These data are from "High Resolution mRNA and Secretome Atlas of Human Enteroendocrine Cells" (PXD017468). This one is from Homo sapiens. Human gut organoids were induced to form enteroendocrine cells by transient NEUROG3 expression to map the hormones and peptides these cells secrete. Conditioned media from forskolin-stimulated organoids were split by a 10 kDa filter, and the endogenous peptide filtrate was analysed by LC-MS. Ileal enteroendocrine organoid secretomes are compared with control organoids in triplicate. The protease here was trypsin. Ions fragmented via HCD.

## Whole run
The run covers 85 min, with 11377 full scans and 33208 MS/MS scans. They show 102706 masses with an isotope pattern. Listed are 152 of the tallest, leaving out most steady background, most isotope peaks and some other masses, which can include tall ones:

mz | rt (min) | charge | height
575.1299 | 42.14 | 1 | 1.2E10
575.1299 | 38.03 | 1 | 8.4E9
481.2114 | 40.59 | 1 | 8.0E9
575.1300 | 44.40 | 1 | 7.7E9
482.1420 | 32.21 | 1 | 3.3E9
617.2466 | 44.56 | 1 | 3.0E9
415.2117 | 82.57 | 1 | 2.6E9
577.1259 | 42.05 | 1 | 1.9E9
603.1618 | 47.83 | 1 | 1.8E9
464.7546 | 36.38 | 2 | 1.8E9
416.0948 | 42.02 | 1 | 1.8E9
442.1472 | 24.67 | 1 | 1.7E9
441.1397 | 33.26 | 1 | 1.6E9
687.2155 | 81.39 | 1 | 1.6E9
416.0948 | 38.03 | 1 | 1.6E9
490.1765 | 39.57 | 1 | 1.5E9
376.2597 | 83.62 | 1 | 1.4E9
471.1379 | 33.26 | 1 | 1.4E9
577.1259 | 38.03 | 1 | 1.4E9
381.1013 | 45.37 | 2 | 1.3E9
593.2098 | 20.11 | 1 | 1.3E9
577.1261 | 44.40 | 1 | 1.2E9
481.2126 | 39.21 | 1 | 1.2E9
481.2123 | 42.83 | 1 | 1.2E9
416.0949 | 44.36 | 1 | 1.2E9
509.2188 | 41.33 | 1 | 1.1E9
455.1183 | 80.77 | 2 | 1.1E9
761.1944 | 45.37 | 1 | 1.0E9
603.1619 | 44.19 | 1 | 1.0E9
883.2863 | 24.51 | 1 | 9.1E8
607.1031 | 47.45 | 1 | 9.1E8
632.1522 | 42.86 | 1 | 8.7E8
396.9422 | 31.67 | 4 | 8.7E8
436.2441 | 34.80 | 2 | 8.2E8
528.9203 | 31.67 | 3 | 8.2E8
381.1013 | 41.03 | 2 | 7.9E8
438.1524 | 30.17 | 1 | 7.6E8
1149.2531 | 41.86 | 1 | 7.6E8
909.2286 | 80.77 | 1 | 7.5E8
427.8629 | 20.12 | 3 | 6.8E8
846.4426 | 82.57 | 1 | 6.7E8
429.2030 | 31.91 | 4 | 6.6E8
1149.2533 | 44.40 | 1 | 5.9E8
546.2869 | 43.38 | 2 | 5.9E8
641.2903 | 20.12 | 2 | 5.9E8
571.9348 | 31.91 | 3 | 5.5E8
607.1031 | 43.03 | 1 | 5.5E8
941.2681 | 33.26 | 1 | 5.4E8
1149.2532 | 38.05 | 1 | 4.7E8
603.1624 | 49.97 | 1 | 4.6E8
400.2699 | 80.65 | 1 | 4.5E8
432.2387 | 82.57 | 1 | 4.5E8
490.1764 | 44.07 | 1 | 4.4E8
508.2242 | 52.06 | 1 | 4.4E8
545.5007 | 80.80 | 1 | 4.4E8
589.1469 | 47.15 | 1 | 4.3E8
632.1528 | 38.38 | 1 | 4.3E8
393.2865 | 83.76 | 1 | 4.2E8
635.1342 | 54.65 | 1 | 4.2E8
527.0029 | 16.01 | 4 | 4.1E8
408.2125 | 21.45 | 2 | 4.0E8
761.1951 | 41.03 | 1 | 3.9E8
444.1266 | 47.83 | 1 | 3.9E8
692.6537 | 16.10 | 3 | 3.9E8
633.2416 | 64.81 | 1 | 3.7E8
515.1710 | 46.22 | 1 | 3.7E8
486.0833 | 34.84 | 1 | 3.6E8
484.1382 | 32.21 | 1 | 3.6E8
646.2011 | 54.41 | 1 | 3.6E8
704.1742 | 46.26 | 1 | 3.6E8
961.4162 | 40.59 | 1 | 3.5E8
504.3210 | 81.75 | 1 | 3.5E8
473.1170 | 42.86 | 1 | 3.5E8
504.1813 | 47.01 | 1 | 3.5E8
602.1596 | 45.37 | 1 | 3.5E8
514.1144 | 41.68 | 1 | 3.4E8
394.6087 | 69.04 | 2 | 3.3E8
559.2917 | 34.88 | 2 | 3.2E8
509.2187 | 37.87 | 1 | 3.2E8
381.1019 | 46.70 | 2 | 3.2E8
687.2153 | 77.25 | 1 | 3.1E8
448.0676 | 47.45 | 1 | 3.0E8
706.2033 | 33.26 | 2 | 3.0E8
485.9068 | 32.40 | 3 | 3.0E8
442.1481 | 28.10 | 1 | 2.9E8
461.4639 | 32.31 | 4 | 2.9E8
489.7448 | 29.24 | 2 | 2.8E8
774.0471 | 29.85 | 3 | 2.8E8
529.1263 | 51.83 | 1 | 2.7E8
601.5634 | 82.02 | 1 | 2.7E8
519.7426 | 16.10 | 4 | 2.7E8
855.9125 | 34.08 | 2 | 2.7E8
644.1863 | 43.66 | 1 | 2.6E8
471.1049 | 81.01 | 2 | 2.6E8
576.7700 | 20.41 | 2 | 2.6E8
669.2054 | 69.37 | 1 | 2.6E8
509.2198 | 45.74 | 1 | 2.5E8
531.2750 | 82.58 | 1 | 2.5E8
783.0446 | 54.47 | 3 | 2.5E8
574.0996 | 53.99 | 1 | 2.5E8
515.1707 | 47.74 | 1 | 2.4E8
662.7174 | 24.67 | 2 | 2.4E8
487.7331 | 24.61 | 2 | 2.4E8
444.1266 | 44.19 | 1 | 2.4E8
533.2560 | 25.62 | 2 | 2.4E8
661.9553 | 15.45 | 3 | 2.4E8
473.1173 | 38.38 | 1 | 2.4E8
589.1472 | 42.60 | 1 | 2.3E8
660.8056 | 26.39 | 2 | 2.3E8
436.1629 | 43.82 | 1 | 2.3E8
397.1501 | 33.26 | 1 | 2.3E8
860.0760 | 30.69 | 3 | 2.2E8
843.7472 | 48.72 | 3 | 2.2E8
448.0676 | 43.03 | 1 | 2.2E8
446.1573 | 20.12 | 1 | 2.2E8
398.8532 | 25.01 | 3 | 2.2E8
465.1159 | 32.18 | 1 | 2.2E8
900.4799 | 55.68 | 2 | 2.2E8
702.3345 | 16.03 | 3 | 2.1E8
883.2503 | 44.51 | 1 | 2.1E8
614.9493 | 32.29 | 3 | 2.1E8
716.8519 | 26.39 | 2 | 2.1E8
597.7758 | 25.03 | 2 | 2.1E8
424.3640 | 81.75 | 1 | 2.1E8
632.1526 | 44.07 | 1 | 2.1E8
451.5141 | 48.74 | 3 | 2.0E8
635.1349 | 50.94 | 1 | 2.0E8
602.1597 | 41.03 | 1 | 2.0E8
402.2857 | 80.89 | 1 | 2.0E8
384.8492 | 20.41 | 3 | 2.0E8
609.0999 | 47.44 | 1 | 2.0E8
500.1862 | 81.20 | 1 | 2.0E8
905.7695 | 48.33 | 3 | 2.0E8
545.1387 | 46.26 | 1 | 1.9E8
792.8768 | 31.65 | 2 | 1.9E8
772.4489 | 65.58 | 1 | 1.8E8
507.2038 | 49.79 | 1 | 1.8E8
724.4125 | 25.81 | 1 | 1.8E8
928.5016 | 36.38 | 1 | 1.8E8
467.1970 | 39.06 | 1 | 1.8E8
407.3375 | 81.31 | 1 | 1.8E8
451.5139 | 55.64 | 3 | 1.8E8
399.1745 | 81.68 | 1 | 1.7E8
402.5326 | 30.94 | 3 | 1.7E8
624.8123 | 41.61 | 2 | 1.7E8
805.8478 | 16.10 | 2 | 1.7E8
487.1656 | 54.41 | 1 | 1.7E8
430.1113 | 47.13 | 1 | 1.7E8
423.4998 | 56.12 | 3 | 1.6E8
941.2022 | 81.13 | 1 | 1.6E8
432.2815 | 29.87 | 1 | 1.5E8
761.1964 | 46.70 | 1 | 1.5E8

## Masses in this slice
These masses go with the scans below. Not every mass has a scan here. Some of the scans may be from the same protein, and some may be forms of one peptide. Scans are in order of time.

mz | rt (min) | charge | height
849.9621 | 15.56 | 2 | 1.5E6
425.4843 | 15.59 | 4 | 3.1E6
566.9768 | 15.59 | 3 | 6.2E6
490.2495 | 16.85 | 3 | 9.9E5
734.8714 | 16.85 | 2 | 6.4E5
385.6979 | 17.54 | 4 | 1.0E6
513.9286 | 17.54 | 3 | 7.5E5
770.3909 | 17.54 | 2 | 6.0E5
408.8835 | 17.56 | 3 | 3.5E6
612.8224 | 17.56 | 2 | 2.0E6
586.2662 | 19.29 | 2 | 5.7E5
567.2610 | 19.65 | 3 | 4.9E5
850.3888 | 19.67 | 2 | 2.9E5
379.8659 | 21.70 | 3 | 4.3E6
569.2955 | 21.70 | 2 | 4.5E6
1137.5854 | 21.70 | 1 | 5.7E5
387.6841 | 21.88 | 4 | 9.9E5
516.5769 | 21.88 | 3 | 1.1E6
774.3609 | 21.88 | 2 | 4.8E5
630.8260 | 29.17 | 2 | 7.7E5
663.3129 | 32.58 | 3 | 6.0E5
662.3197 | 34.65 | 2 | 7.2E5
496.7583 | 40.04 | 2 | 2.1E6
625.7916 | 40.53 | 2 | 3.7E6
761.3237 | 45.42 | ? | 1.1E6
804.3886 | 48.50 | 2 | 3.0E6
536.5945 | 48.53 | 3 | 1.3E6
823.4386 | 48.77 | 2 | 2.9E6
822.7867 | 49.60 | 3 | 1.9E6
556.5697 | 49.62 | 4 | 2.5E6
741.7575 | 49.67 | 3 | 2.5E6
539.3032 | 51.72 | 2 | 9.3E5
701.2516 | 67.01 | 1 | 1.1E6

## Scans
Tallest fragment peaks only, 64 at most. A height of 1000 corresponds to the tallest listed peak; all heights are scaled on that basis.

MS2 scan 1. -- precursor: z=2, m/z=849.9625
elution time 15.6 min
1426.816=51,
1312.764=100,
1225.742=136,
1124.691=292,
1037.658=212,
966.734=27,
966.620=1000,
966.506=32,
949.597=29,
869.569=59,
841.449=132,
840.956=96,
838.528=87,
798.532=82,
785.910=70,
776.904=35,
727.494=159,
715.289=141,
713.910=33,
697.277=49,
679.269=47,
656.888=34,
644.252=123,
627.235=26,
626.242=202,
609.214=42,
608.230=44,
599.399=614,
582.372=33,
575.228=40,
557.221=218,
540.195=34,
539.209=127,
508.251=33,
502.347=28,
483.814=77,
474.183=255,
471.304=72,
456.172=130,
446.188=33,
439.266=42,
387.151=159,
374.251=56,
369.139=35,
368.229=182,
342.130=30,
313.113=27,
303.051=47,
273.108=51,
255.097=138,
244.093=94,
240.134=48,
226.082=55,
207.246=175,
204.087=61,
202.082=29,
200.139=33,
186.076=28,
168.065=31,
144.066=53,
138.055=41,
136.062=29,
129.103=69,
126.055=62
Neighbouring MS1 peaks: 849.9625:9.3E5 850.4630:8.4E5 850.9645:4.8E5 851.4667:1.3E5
Top hit: [Acetyl]-TENSTSAPAAKPKRAK (0.99)
Protein: Histone H1.0 (H1-0, P07305)
Identified fragments: y(1)-H2O (129.10); b(1) (144.07); y(2)-H2O (200.14); internal NS (202.08); internal EN-H2O (226.08); internal APA (240.13); internal EN (244.09); b(2)-H2O (255.10); b(2) (273.11); internal PAAK (368.23); b(3)-H2O (369.14); y(3) (374.25); b(3) (387.15); a(4) (446.19); b(4)-H2O (456.17); b(4) (474.18); y(9)²⁺ (483.81); y(4) (502.35); b(5)-H2O (557.22); b(5) (575.23); y(5)-NH3 (582.37); y(5) (599.40); b(6)-H2O (644.25); y(13)²⁺ (656.89); y(14)²⁺ (713.91); b(7)-H2O (715.29); y(6) (727.49); b(15)²⁺ (776.90); y(7) (798.53); precursor-H2O²⁺ (840.96); precursor-NH3²⁺ (841.45); y(8) (869.57); y(9)-NH3 (949.60); y(9) (966.62); y(10) (1037.66); y(11) (1124.69); y(12) (1225.74); y(13) (1312.76); y(14) (1426.82)

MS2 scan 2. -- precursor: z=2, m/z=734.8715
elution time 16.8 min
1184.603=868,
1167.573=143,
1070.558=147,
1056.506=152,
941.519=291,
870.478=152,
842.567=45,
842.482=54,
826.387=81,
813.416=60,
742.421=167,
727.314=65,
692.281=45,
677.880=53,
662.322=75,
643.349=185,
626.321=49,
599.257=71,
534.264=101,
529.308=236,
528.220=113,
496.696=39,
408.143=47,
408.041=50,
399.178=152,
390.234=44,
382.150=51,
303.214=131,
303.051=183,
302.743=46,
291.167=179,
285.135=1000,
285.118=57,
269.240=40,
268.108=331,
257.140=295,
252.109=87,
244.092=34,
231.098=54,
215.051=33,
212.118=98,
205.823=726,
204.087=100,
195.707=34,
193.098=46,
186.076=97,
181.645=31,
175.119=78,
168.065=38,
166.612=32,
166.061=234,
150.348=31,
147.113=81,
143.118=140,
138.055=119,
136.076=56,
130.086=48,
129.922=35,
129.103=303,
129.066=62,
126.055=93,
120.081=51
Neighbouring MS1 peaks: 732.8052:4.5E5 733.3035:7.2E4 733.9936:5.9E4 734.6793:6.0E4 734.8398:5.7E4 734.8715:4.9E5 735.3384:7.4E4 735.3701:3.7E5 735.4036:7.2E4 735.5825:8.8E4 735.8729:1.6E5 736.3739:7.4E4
Top hit: FHNEAQVNPERK (0.99)
Protein: T-complex protein 1 subunit alpha (TCP1, P17987)
Identified fragments: immonium F (120.08); y(1)-H2O (129.10); y(1)-NH3 (130.09); y(1) (147.11); internal NE (244.09); internal HN (252.11); a(2) (257.14); b(2) (285.14); y(2) (303.21); b(3)-NH3 (382.15); b(3) (399.18); b(4) (528.22); y(4) (529.31); b(5) (599.26); y(5)-NH3 (626.32); y(5) (643.35); b(6) (727.31); y(6) (742.42); b(7) (826.39); y(7) (870.48); y(8) (941.52); y(9) (1070.56); y(10)-NH3 (1167.57); y(10) (1184.60)

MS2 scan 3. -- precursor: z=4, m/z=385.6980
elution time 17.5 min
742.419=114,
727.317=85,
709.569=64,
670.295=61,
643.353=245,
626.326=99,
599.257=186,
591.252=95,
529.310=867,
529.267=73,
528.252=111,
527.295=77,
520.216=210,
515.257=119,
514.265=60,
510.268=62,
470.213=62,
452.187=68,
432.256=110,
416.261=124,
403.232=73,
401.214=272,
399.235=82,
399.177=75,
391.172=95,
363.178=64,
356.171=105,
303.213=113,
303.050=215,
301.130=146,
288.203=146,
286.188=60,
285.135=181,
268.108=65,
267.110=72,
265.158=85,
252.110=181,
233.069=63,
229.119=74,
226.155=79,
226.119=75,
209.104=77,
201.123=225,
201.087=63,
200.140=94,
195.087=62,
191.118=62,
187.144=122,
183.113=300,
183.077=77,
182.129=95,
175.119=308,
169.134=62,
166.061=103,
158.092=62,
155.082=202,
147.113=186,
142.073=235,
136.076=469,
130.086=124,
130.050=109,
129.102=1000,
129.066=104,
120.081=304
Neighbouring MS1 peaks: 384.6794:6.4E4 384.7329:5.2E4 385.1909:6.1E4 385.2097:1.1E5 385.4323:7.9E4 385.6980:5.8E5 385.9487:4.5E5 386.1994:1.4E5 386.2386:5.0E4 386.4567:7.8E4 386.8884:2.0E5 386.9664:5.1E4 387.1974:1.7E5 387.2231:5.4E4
Relative to scan 2, the neutral mass is about 71.03 Da heavier. Shared peaks include that scan's y(1), y(2), y(4), y(5) and y(6). Moved by the same mass: that scan's b(2) to 356.17 (b(3) here), b(3) to 470.21 (b(4) here), b(4) to 599.26 (b(5) here), b(5) to 670.30 (b(6) here).
Top hit: AFHNEAQVNPERK (0.99)
Protein: T-complex protein 1 subunit alpha (TCP1, P17987)
Identified fragments: immonium F (120.08); y(1)-H2O (129.10); y(1)-NH3 (130.09); y(1) (147.11); a(2) (191.12); y(4)²⁺ (265.16); y(2)-NH3 (286.19); y(2) (303.21); b(3) (356.17); internal FHN (399.18); y(3) (432.26); internal HNEA (452.19); b(4) (470.21); y(4) (529.31); b(5) (599.26); y(5)-NH3 (626.33); y(5) (643.35); b(6) (670.30); y(6) (742.42)

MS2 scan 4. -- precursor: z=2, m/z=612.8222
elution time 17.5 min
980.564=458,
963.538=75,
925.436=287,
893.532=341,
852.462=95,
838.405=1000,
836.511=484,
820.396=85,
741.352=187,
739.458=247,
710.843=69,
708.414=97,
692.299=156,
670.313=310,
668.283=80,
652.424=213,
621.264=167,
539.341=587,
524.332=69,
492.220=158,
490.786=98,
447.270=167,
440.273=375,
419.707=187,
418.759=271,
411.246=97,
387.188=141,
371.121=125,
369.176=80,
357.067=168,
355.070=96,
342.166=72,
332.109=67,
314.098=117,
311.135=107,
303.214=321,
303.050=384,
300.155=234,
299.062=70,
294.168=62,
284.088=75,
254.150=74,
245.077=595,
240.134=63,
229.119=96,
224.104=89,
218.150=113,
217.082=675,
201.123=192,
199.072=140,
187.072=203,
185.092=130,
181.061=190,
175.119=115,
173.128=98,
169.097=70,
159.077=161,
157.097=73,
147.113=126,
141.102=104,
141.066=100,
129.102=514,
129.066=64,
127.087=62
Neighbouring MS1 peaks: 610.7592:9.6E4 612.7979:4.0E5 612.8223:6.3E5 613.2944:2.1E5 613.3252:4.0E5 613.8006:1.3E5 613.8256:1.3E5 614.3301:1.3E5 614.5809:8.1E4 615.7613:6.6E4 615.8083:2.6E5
Top hit: DESGPSIVHRK (0.99)
Protein: Actin, cytoplasmic 2 (ACTG1, P63261) (or a close relative)
Identified fragments: y(1)-H2O (129.10); y(1) (147.11); internal PS-CO (157.10); internal SI-CO (173.13); internal PS (185.09); internal SI (201.12); a(2) (217.08); b(2) (245.08); internal HR (294.17); y(2) (303.21); b(3)-H2O (314.10); b(3) (332.11); b(4)-H2O (371.12); y(7)²⁺ (418.76); y(3) (440.27); y(8)²⁺ (447.27); y(9)²⁺ (490.79); y(4) (539.34); y(5) (652.42); b(7)-H2O (668.28); y(6) (739.46); y(7) (836.51); y(8) (893.53); y(9)-NH3 (963.54); y(9) (980.56)

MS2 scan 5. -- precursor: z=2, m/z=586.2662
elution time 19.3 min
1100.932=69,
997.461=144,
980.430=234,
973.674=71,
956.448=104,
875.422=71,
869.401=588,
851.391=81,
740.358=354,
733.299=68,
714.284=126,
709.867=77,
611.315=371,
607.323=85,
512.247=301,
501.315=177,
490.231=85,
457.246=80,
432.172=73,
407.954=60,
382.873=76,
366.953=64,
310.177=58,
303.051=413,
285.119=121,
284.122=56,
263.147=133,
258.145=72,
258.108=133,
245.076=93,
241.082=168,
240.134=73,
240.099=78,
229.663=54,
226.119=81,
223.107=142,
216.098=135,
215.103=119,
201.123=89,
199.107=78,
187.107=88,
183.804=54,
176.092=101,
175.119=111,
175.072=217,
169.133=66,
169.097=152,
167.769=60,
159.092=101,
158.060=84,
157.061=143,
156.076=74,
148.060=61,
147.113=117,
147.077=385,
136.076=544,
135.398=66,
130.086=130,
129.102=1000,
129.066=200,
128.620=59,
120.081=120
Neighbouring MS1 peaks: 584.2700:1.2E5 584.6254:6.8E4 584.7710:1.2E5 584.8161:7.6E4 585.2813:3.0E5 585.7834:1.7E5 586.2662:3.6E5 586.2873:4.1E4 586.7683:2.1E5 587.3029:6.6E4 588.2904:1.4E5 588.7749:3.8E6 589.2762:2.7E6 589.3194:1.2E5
Top hit: SSQEEVRSYS (0.99)
Protein: Heterogeneous nuclear ribonucleoprotein F (HNRNPF, P52597)
Identified fragments: immonium Y (136.08); a(2) (147.08); b(2)-H2O (157.06); b(2) (175.07); b(3)-H2O (285.12); b(4) (432.17); y(8)-H2O²⁺ (490.23); y(4) (512.25); y(5) (611.32); y(6) (740.36); y(7)-H2O (851.39); y(7) (869.40); y(8)-NH3 (980.43); y(8) (997.46)

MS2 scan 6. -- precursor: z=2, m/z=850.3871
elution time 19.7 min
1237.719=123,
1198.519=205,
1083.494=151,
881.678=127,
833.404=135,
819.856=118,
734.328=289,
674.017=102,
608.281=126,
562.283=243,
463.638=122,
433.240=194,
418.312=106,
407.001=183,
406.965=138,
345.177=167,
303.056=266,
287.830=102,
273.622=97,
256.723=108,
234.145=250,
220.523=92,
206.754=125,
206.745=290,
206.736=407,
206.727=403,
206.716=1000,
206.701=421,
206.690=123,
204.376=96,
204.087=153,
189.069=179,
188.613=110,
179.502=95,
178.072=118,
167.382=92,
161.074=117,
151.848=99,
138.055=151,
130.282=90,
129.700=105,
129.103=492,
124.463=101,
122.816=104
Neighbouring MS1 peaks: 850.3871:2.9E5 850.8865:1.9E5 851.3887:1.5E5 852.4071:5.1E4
Top hit: GMGQKDSYVGDEAQSK (0.99)
Protein: Actin, cytoplasmic 2 (ACTG1, P63261) (or a close relative)
Identified fragments: y(1)-H2O (129.10); a(2) (161.07); b(2) (189.07); y(2) (234.15); y(3)-NH3 (345.18); y(4) (433.24); y(5) (562.28); y(7) (734.33); y(8) (833.40); y(10) (1083.49); y(11) (1198.52)

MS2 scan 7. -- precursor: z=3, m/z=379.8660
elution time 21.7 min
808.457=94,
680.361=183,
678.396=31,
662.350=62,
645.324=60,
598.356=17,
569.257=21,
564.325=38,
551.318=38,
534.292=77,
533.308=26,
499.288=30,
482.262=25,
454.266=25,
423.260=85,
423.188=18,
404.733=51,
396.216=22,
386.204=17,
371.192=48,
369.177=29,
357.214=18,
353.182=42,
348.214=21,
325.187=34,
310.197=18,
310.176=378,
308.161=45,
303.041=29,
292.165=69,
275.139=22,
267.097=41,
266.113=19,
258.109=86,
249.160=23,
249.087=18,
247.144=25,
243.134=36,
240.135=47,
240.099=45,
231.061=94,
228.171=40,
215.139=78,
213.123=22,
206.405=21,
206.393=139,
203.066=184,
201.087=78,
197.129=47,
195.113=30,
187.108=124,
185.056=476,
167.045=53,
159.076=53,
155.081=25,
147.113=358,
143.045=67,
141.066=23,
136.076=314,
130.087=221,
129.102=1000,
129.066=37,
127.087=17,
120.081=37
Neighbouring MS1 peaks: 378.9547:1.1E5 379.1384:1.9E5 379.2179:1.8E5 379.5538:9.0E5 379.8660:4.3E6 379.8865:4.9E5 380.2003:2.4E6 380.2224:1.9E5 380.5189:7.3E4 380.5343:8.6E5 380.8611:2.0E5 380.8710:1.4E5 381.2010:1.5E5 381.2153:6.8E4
Top hit: DDVKEQIYK (0.99)
Protein: Small ribosomal subunit protein uS15 (RPS13, P62277)
Identified fragments: y(1)-H2O (129.10); y(1)-NH3 (130.09); immonium Y (136.08); y(1) (147.11); a(2) (203.07); b(2) (231.06); y(2)-H2O (292.17); y(2) (310.18); internal EQI-H2O (353.18); internal VKE (357.21); internal EQI (371.19); internal KEQ (386.20); y(6)-NH3²⁺ (396.22); y(6)²⁺ (404.73); y(3) (423.26); y(7)²⁺ (454.27); internal KEQI (499.29); y(4)-H2O (533.31); y(4)-NH3 (534.29); y(4) (551.32); b(5)-H2O (569.26); y(5)-H2O (662.35); y(5) (680.36); y(6) (808.46)

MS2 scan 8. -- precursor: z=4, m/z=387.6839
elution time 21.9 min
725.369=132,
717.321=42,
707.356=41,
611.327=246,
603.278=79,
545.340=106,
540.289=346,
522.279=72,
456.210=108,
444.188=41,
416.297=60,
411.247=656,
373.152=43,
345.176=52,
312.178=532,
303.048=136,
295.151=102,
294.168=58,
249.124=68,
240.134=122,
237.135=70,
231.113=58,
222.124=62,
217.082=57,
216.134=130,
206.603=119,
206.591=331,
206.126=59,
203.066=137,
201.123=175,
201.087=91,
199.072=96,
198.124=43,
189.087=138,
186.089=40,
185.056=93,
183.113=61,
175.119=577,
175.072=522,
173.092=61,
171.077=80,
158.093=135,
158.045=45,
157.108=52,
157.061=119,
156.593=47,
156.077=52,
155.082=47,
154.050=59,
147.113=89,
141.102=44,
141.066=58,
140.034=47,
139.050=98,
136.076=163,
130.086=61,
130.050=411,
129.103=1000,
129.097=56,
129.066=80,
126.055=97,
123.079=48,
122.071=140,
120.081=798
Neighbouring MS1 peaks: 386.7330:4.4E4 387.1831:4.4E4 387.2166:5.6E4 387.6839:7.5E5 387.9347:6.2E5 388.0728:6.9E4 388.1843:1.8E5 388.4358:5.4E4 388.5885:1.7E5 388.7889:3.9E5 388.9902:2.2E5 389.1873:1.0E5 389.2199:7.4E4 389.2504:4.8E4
Top hit: DSESKEFNAEVHR (0.99)
Protein: Large ribosomal subunit protein uL18 (RPL5, P46777)
Identified fragments: immonium F (120.08); y(2)²⁺ (156.59); y(1)-H2O (157.11); y(1)-NH3 (158.09); internal AE-CO (173.09); a(2) (175.07); y(1) (175.12); b(2)-H2O (185.06); internal NA (186.09); internal SE-CO (189.09); internal SK-H2O (198.12); internal SE-H2O (199.07); internal AE (201.09); b(2) (203.07); y(3)²⁺ (206.13); internal SK (216.13); internal SE (217.08); internal VH (237.14); y(2)-H2O (294.17); y(2)-NH3 (295.15); y(2) (312.18); internal ESK (345.18); y(3) (411.25); y(4)-H2O (522.28); y(4) (540.29); y(5) (611.33); y(6)-H2O (707.36); y(6) (725.37)

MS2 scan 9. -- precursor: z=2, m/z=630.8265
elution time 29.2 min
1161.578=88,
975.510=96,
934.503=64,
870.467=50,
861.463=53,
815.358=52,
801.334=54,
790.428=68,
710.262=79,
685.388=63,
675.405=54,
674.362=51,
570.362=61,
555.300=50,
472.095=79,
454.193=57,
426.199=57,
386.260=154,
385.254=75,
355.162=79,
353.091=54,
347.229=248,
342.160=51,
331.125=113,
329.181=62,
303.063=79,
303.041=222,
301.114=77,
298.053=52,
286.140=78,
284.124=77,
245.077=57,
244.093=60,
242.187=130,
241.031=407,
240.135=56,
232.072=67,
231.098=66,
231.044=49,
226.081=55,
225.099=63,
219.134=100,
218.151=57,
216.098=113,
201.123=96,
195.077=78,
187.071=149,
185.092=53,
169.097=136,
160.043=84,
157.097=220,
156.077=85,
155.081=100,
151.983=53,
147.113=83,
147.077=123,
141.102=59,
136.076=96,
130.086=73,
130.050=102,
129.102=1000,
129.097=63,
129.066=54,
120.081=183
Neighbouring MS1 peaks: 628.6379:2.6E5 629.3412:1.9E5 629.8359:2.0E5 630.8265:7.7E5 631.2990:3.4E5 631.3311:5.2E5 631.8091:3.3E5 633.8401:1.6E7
Top hit: VGENADSQIKLS (0.99)
Protein: Histone H1.0 (H1-0, P07305)
Identified fragments: a(2) (129.10); b(2) (157.10); y(2)-H2O (201.12); y(2) (219.13); b(3) (286.14); internal GEN (301.11); internal SQI (329.18); internal DSQ (331.13); y(3) (347.23); b(5)-NH3 (454.19); y(5)-H2O (570.36); y(6) (675.41); y(7) (790.43); b(8) (801.33); y(8) (861.46); y(9) (975.51); y(11) (1161.58)

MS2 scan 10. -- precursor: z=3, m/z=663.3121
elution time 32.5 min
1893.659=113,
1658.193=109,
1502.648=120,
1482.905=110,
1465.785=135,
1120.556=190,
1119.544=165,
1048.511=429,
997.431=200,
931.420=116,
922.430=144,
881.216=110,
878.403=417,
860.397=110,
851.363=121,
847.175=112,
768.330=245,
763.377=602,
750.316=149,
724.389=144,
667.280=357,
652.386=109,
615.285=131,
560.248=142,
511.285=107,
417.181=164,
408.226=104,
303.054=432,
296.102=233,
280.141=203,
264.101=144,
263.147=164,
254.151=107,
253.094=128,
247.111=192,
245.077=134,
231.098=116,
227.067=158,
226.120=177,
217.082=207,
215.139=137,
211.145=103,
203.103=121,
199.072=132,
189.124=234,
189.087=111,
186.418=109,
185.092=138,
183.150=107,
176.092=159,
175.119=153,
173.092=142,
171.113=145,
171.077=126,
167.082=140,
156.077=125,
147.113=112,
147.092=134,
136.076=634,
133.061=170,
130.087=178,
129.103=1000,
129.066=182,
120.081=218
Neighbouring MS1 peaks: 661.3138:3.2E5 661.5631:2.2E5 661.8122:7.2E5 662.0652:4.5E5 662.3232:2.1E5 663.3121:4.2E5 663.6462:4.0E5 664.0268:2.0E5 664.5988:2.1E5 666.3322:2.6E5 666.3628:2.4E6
Top hit: AAHSEGNTTAGLDMREGTIG (0.90)
Protein: T-complex protein 1 subunit beta (CCT2, P78371)
Identified fragments: y(2)-H2O (171.11); y(2) (189.12); b(3) (280.14); internal GLDM (417.18); b(7) (667.28); b(8)-H2O (750.32); y(7) (763.38); b(8) (768.33); b(9)-H2O (851.36); y(8)-H2O (860.40); y(8) (878.40); b(11) (997.43); y(10) (1048.51); y(11) (1119.54); y(11) 13C (1120.56)

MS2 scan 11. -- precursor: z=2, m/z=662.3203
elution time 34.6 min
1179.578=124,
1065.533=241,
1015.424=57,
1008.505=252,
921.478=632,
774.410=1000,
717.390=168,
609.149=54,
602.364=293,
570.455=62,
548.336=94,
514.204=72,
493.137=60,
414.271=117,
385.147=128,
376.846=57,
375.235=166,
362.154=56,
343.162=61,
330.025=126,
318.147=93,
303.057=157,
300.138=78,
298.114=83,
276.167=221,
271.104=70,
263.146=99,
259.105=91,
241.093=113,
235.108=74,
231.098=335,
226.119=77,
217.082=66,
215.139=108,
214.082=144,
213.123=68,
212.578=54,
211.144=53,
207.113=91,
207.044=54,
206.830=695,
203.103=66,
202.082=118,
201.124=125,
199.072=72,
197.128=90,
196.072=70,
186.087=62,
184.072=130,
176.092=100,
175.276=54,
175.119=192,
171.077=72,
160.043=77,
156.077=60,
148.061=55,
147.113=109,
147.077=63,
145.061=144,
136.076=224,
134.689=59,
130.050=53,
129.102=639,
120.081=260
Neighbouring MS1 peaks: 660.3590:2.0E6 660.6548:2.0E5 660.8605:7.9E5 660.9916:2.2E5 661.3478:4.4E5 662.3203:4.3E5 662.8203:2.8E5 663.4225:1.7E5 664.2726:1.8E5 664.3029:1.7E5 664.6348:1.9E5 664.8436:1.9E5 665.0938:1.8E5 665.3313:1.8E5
Top hit: GSGGGSFGDNLVTR (0.99)
Protein: Prelamin-A/C (LMNA, P02545)
Identified fragments: immonium F (120.08); b(2) (145.06); y(1) (175.12); b(3)-H2O (184.07); internal VT (201.12); b(3) (202.08); internal SF-CO (207.11); internal SF (235.11); b(4)-H2O (241.09); b(4) (259.11); y(2) (276.17); b(5)-H2O (298.11); internal DNL (343.16); y(3) (375.24); b(6)-H2O (385.15); y(5) (602.36); y(6) (717.39); y(7) (774.41); y(8) (921.48); y(9) (1008.51); y(10) (1065.53); y(12) (1179.58)

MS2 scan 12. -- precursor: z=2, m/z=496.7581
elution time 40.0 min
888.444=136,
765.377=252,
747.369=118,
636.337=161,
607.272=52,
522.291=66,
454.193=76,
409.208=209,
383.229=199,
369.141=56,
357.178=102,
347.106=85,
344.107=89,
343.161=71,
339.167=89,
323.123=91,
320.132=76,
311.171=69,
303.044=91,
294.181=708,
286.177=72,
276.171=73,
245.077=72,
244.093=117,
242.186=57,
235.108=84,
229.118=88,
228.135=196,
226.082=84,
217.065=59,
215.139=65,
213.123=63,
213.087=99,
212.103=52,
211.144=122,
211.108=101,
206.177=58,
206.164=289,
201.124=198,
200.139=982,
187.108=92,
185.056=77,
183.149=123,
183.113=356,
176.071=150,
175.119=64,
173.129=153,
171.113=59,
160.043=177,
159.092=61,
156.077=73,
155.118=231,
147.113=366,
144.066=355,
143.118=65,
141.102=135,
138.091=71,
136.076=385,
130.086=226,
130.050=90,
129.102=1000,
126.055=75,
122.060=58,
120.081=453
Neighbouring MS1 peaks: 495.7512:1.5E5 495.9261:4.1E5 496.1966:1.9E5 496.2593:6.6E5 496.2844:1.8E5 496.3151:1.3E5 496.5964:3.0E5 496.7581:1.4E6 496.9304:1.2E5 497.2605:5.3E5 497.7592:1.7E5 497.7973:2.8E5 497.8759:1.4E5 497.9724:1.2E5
Top hit: NLENIDFK (0.99)
Protein: Adenylosuccinate lyase (ADSL, P30566)
Identified fragments: immonium F (120.08); y(1)-H2O (129.10); y(1)-NH3 (130.09); y(1) (147.11); a(2) (200.14); b(2)-NH3 (211.11); b(2) (228.14); y(2)-H2O (276.17); y(2) (294.18); b(3)-H2O (339.17); internal NID (343.16); b(3) (357.18); y(3) (409.21); b(4)-NH3 (454.19); y(4) (522.29); y(5) (636.34); y(6)-H2O (747.37); y(6) (765.38)

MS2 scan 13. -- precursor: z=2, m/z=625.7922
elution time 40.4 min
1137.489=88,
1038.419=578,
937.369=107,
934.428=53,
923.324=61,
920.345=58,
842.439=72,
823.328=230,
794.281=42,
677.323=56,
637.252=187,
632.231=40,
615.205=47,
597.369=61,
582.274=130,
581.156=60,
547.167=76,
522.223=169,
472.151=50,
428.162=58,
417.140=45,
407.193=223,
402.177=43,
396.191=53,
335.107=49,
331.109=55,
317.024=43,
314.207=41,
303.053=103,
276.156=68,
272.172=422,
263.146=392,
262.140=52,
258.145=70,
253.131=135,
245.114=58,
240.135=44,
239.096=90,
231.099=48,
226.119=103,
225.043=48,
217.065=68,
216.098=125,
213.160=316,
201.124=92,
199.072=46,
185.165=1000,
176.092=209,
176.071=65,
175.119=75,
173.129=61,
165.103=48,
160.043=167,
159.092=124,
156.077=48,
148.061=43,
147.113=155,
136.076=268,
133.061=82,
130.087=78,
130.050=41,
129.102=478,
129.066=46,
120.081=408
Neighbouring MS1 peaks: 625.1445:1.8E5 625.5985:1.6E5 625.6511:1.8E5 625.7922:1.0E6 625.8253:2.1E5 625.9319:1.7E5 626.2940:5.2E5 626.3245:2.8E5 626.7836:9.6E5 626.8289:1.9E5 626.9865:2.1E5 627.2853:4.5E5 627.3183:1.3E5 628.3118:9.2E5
Top hit: IVTNWDDMEK (0.99)
Protein: Actin, cytoplasmic 2 (ACTG1, P63261) (or a close relative)
Identified fragments: y(1)-H2O (129.10); y(1)-NH3 (130.09); y(1) (147.11); immonium W (159.09); internal VT-CO (173.13); a(2) (185.17); internal VT (201.12); b(2) (213.16); internal TN (216.10); y(2)-H2O (258.15); y(2) (276.16); b(3) (314.21); internal TNW (402.18); y(3) (407.19); internal WDD (417.14); y(4) (522.22); y(5) (637.25); y(6) (823.33); y(7)-NH3 (920.35); y(7) (937.37); y(8) (1038.42); y(9) (1137.49)

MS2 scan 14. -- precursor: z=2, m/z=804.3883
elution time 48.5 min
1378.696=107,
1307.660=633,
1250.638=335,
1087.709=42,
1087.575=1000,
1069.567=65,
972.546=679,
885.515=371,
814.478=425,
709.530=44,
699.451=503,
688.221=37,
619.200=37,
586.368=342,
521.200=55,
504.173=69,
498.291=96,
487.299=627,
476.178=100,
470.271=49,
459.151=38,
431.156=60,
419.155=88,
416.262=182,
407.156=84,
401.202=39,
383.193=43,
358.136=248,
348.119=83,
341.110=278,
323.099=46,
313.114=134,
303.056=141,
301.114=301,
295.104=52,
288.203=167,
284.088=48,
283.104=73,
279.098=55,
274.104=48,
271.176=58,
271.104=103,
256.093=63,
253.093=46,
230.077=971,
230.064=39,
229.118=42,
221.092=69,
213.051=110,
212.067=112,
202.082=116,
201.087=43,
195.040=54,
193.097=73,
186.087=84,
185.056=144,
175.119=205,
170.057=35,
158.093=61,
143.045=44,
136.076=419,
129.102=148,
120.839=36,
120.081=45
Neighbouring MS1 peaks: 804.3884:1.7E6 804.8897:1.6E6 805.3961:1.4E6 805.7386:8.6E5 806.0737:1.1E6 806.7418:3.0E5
Top hit: DNAGYDSADLVAQLR (0.99)
Protein: T-complex protein 1 subunit beta (CCT2, P78371)
Identified fragments: immonium Y (136.08); y(1)-NH3 (158.09); y(1) (175.12); internal NA (186.09); internal GY-CO (193.10); a(2) (202.08); b(2)-H2O (212.07); b(2)-NH3 (213.05); internal GY (221.09); internal DL (229.12); b(2) (230.08); internal DSA-H2O (256.09); y(2)-NH3 (271.18); internal DSA (274.10); internal YD (279.10); b(3)-H2O (283.10); b(3)-NH3 (284.09); y(2) (288.20); b(3) (301.11); b(4)-NH3 (341.11); b(4) (358.14); internal AGYD (407.16); y(3) (416.26); y(4)-NH3 (470.27); y(4) (487.30); b(5)-NH3 (504.17); b(5) (521.20); y(5) (586.37); b(6)-NH3 (619.20); y(6) (699.45); y(7) (814.48); y(8) (885.52); y(9) (972.55); y(10)-H2O (1069.57); y(10) (1087.58); y(11) (1250.64); y(12) (1307.66); y(13) (1378.70)

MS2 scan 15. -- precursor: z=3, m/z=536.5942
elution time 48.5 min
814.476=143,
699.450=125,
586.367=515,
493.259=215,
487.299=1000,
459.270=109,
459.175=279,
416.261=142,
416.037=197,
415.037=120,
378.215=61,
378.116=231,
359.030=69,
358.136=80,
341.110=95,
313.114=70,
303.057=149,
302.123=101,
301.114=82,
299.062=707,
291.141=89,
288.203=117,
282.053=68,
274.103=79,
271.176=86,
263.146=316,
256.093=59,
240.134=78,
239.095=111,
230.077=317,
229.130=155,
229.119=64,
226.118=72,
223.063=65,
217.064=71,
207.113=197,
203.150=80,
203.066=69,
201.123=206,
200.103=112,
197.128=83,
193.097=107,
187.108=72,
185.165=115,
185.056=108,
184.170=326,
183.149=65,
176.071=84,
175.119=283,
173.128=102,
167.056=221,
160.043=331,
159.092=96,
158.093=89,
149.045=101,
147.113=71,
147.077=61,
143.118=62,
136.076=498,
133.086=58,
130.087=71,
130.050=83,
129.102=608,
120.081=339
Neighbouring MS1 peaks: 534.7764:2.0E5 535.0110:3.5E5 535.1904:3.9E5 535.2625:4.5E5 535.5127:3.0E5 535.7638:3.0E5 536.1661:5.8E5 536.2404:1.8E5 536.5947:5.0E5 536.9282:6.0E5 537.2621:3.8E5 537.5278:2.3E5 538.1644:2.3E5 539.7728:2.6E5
The same neutral mass as scan 14, at another charge and at about the same time. Shared peaks include that scan's b(4), y(1), y(2), y(3), y(4), y(5), y(6) and y(7).
Top hit: DNAGYDSADLVAQLR (0.99)
Protein: T-complex protein 1 subunit beta (CCT2, P78371)
Identified fragments: immonium Y (136.08); y(1)-NH3 (158.09); y(1) (175.12); b(2) (230.08); internal DSA-H2O (256.09); y(2)-NH3 (271.18); internal DSA (274.10); y(2) (288.20); b(3) (301.11); b(4)-NH3 (341.11); b(4) (358.14); y(3) (416.26); y(4) (487.30); y(5) (586.37); y(6) (699.45); y(7) (814.48)

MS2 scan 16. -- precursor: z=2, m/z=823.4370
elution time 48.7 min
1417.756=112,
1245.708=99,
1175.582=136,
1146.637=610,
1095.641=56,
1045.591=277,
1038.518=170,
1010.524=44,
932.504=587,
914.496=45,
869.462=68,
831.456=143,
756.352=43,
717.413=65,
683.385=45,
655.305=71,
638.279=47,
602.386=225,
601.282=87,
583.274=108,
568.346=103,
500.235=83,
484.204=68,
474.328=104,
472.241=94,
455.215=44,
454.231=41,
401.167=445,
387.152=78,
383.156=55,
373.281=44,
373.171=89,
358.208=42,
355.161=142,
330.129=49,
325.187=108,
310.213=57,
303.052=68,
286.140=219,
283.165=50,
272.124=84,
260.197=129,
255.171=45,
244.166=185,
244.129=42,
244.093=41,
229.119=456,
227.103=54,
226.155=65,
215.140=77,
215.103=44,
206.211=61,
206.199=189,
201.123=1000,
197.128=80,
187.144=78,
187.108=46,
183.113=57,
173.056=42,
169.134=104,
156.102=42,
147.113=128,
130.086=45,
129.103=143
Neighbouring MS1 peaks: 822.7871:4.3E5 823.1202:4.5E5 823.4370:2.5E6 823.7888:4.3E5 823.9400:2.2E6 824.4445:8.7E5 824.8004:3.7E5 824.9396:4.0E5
Top hit: DIGDVTITNDGATILK (0.99)
Protein: T-complex protein 1 subunit alpha (TCP1, P17987)
Identified fragments: y(1)-H2O (129.10); y(1)-NH3 (130.09); y(1) (147.11); internal GD (173.06); internal DV-CO (187.11); internal TI-CO (187.14); internal TI-H2O (197.13); a(2) (201.12); internal DV (215.10); internal TI (215.14); b(2) (229.12); internal DGA (244.09); y(2) (260.20); internal GDV (272.12); b(3) (286.14); a(4) (373.17); y(3) (373.28); b(4)-H2O (383.16); b(4) (401.17); a(5) (472.24); y(4) (474.33); b(5) (500.24); b(6)-H2O (583.27); b(6) (601.28); y(6) (602.39); y(7) (717.41); y(8) (831.46); y(9)-H2O (914.50); y(9) (932.50); y(10) (1045.59); y(11) (1146.64); y(12) (1245.71); y(14) (1417.76)

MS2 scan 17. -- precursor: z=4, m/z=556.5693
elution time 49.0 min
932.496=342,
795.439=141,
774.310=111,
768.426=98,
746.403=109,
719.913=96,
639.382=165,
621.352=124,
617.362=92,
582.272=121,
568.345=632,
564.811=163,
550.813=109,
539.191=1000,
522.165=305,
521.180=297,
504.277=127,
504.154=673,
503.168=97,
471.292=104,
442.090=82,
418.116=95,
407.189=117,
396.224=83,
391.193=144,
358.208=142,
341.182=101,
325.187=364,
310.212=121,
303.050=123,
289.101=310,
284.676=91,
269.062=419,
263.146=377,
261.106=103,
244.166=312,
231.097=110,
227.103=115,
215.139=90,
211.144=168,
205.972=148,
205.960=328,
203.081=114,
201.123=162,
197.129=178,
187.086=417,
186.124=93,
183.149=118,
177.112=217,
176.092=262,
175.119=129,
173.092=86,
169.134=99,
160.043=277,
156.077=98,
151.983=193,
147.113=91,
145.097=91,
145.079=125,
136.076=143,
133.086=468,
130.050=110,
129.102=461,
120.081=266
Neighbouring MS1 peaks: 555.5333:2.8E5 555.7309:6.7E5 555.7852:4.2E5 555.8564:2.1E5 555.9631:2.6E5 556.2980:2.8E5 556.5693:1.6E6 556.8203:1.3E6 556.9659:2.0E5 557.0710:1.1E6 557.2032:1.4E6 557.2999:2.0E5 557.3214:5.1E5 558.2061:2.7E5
Top hit: LRVAPEEHPVLLTEAPLNPK (0.99)
Protein: Actin, cytoplasmic 2 (ACTG1, P63261) (or a close relative)
Identified fragments: y(1)-H2O (129.10); y(1) (147.11); y(2) (244.17); y(5)²⁺ (284.68); internal PVL (310.21); b(6)-NH3²⁺ (325.19); y(3)-NH3 (341.18); y(3) (358.21); internal APLN (396.22); y(4) (471.29); b(10)²⁺ (564.81); y(5) (568.35); b(11)²⁺ (621.35); y(6) (639.38); b(13)-NH3²⁺ (719.91); y(7) (768.43); b(7) (795.44); b(8) (932.50)

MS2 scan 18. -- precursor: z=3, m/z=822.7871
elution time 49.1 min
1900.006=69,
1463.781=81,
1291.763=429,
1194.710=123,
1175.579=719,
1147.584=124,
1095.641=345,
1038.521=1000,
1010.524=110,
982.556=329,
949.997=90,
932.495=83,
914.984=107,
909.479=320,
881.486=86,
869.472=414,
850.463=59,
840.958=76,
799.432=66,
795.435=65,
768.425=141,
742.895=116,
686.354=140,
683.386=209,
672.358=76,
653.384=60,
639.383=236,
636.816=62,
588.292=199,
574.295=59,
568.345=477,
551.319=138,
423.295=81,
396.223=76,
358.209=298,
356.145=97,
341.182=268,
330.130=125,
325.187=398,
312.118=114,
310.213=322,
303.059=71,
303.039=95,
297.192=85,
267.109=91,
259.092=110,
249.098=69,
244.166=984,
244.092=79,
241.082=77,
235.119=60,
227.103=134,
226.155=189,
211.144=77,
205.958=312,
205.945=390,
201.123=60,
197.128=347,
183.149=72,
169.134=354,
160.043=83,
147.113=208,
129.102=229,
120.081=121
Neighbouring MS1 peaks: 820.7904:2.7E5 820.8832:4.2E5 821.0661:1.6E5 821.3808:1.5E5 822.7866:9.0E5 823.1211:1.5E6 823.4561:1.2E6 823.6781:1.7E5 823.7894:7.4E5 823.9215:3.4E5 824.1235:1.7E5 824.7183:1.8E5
Compared with scan 17, this peptide measures about 243.09 Da heavier. The two peak together, so the shorter may have broken off the longer in the ion source. The peaks in common include scan 17's y(1), y(2), y(3), y(5), y(6) and y(7). Moved by the same mass, divided by the ion's charge: scan 17's b(7) to 1038.52 (b(9) here), b(8) to 1175.58 (b(10) here), b(10)²⁺ to 686.35 (b(12)²⁺ here), b(11)²⁺ to 742.90 (b(13)²⁺ here).
Top hit: NELRVAPEEHPVLLTEAPLNPK (0.99)
Protein: Actin, cytoplasmic 2 (ACTG1, P63261) (or a close relative)
Identified fragments: y(1)-H2O (129.10); y(1) (147.11); internal PV-CO (169.13); internal PL-CO (183.15); internal PV (197.13); internal PL (211.14); y(2)-H2O (226.16); internal PE (227.10); internal HP (235.12); internal EE-H2O (241.08); b(2) (244.09); y(2) (244.17); internal EH-H2O (249.10); internal EE (259.09); internal EH (267.11); internal PVL (310.21); internal PLN (325.19); y(3)-NH3 (341.18); internal PEE (356.15); y(3) (358.21); internal APLN (396.22); internal PVLL (423.30); y(5)-NH3 (551.32); y(5) (568.35); b(10)²⁺ (588.29); b(11)²⁺ (636.82); y(6) (639.38); internal PVLLTE (653.38); b(6) (683.39); b(12)²⁺ (686.35); b(13)²⁺ (742.90); y(7) (768.43); b(14)²⁺ (799.43); b(15)-H2O²⁺ (840.96); y(8) (869.47); a(8) (881.49); b(8) (909.48); b(17)²⁺ (950.00); y(9) (982.56); a(9) (1010.52); b(9) (1038.52); y(10) (1095.64); a(10) (1147.58); b(10) (1175.58); y(11) (1194.71); y(12) (1291.76)

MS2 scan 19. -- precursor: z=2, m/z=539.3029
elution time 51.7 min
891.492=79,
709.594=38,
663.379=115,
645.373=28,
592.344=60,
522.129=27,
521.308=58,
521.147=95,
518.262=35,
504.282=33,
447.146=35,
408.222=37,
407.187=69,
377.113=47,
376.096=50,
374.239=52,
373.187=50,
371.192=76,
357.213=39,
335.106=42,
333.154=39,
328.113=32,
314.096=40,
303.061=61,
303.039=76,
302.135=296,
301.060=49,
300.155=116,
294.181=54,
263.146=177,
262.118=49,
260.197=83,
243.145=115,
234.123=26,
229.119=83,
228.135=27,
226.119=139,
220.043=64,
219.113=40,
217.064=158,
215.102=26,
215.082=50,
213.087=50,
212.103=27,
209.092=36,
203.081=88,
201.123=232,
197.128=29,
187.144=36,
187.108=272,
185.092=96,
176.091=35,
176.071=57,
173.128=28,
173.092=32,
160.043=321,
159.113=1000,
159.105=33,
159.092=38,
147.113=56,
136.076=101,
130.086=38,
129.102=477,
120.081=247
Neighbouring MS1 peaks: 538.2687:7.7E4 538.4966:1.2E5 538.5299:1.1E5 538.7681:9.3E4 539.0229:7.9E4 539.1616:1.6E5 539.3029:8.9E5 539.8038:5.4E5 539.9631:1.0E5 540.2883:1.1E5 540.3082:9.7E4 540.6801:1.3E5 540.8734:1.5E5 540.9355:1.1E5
Top hit: SVDIAAFNKI (0.99)
Protein: Elongation factor 1-delta (EEF1D, P29692)
Identified fragments: immonium F (120.08); a(2) (159.11); b(2) (187.11); y(2) (260.20); internal DIA (300.16); b(3) (302.14); internal AFN (333.15); y(3)-NH3 (357.21); internal DIAA (371.19); y(3) (374.24); y(4)-NH3 (504.28); y(4) (521.31); y(5) (592.34); y(6) (663.38); y(8) (891.49)

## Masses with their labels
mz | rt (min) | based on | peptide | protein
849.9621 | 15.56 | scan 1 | [Acetyl]-TENSTSAPAAKPKRAK | H1-0
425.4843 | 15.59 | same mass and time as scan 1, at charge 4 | [Acetyl]-TENSTSAPAAKPKRAK | H1-0
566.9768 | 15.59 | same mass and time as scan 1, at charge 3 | [Acetyl]-TENSTSAPAAKPKRAK | H1-0
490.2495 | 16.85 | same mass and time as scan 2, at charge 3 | FHNEAQVNPERK | TCP1
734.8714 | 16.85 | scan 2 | FHNEAQVNPERK | TCP1
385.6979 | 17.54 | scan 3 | AFHNEAQVNPERK | TCP1
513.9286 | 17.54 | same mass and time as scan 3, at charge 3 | AFHNEAQVNPERK | TCP1
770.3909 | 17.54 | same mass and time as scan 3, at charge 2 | AFHNEAQVNPERK | TCP1
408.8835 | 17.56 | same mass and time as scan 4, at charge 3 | DESGPSIVHRK | ACTG1 (or a close relative)
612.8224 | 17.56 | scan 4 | DESGPSIVHRK | ACTG1 (or a close relative)
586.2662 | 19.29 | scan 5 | SSQEEVRSYS | HNRNPF
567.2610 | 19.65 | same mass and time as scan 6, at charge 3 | GMGQKDSYVGDEAQSK | ACTG1 (or a close relative)
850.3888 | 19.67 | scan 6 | GMGQKDSYVGDEAQSK | ACTG1 (or a close relative)
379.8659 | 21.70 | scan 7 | DDVKEQIYK | RPS13
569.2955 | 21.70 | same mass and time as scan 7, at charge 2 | DDVKEQIYK | RPS13
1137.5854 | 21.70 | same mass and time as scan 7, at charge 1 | DDVKEQIYK | RPS13
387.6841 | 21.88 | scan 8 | DSESKEFNAEVHR | RPL5
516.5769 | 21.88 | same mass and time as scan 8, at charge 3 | DSESKEFNAEVHR | RPL5
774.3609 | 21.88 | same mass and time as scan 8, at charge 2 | DSESKEFNAEVHR | RPL5
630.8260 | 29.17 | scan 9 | VGENADSQIKLS | H1-0
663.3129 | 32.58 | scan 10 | AAHSEGNTTAGLDMREGTIG | CCT2
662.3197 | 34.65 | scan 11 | GSGGGSFGDNLVTR | LMNA
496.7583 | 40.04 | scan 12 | NLENIDFK | ADSL
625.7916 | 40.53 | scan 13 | IVTNWDDMEK | ACTG1 (or a close relative)
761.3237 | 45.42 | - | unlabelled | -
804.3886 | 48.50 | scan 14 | DNAGYDSADLVAQLR | CCT2
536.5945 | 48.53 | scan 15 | DNAGYDSADLVAQLR | CCT2
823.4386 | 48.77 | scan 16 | DIGDVTITNDGATILK | TCP1
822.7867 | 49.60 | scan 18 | NELRVAPEEHPVLLTEAPLNPK | ACTG1 (or a close relative)
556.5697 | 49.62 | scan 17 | LRVAPEEHPVLLTEAPLNPK | ACTG1 (or a close relative)
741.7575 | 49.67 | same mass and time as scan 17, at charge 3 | LRVAPEEHPVLLTEAPLNPK | ACTG1 (or a close relative)
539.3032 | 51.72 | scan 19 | SVDIAAFNKI | EEF1D
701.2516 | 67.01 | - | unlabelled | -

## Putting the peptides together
- Scans 1 and 9: 2 peptides of Histone H1.0 (H1-0, P07305). These scans cover residues 2-17 and 60-71 of its 194 residues.
- Scans 2, 3 and 16: 3 peptides of T-complex protein 1 subunit alpha (TCP1, P17987). These scans cover residues 48-63 and 469-481 of its 556 residues.
- Scans 4, 6, 13, 17 and 18: 5 peptides of Actin, cytoplasmic 2 (ACTG1, P63261). These scans cover residues 46-61, 75-84, 92-113 and 363-373 of its 375 residues. Each could also come from a close relative.
- Scans 10, 14 and 15: 2 peptides of T-complex protein 1 subunit beta (CCT2, P78371). These scans cover residues 452-486 of its 535 residues.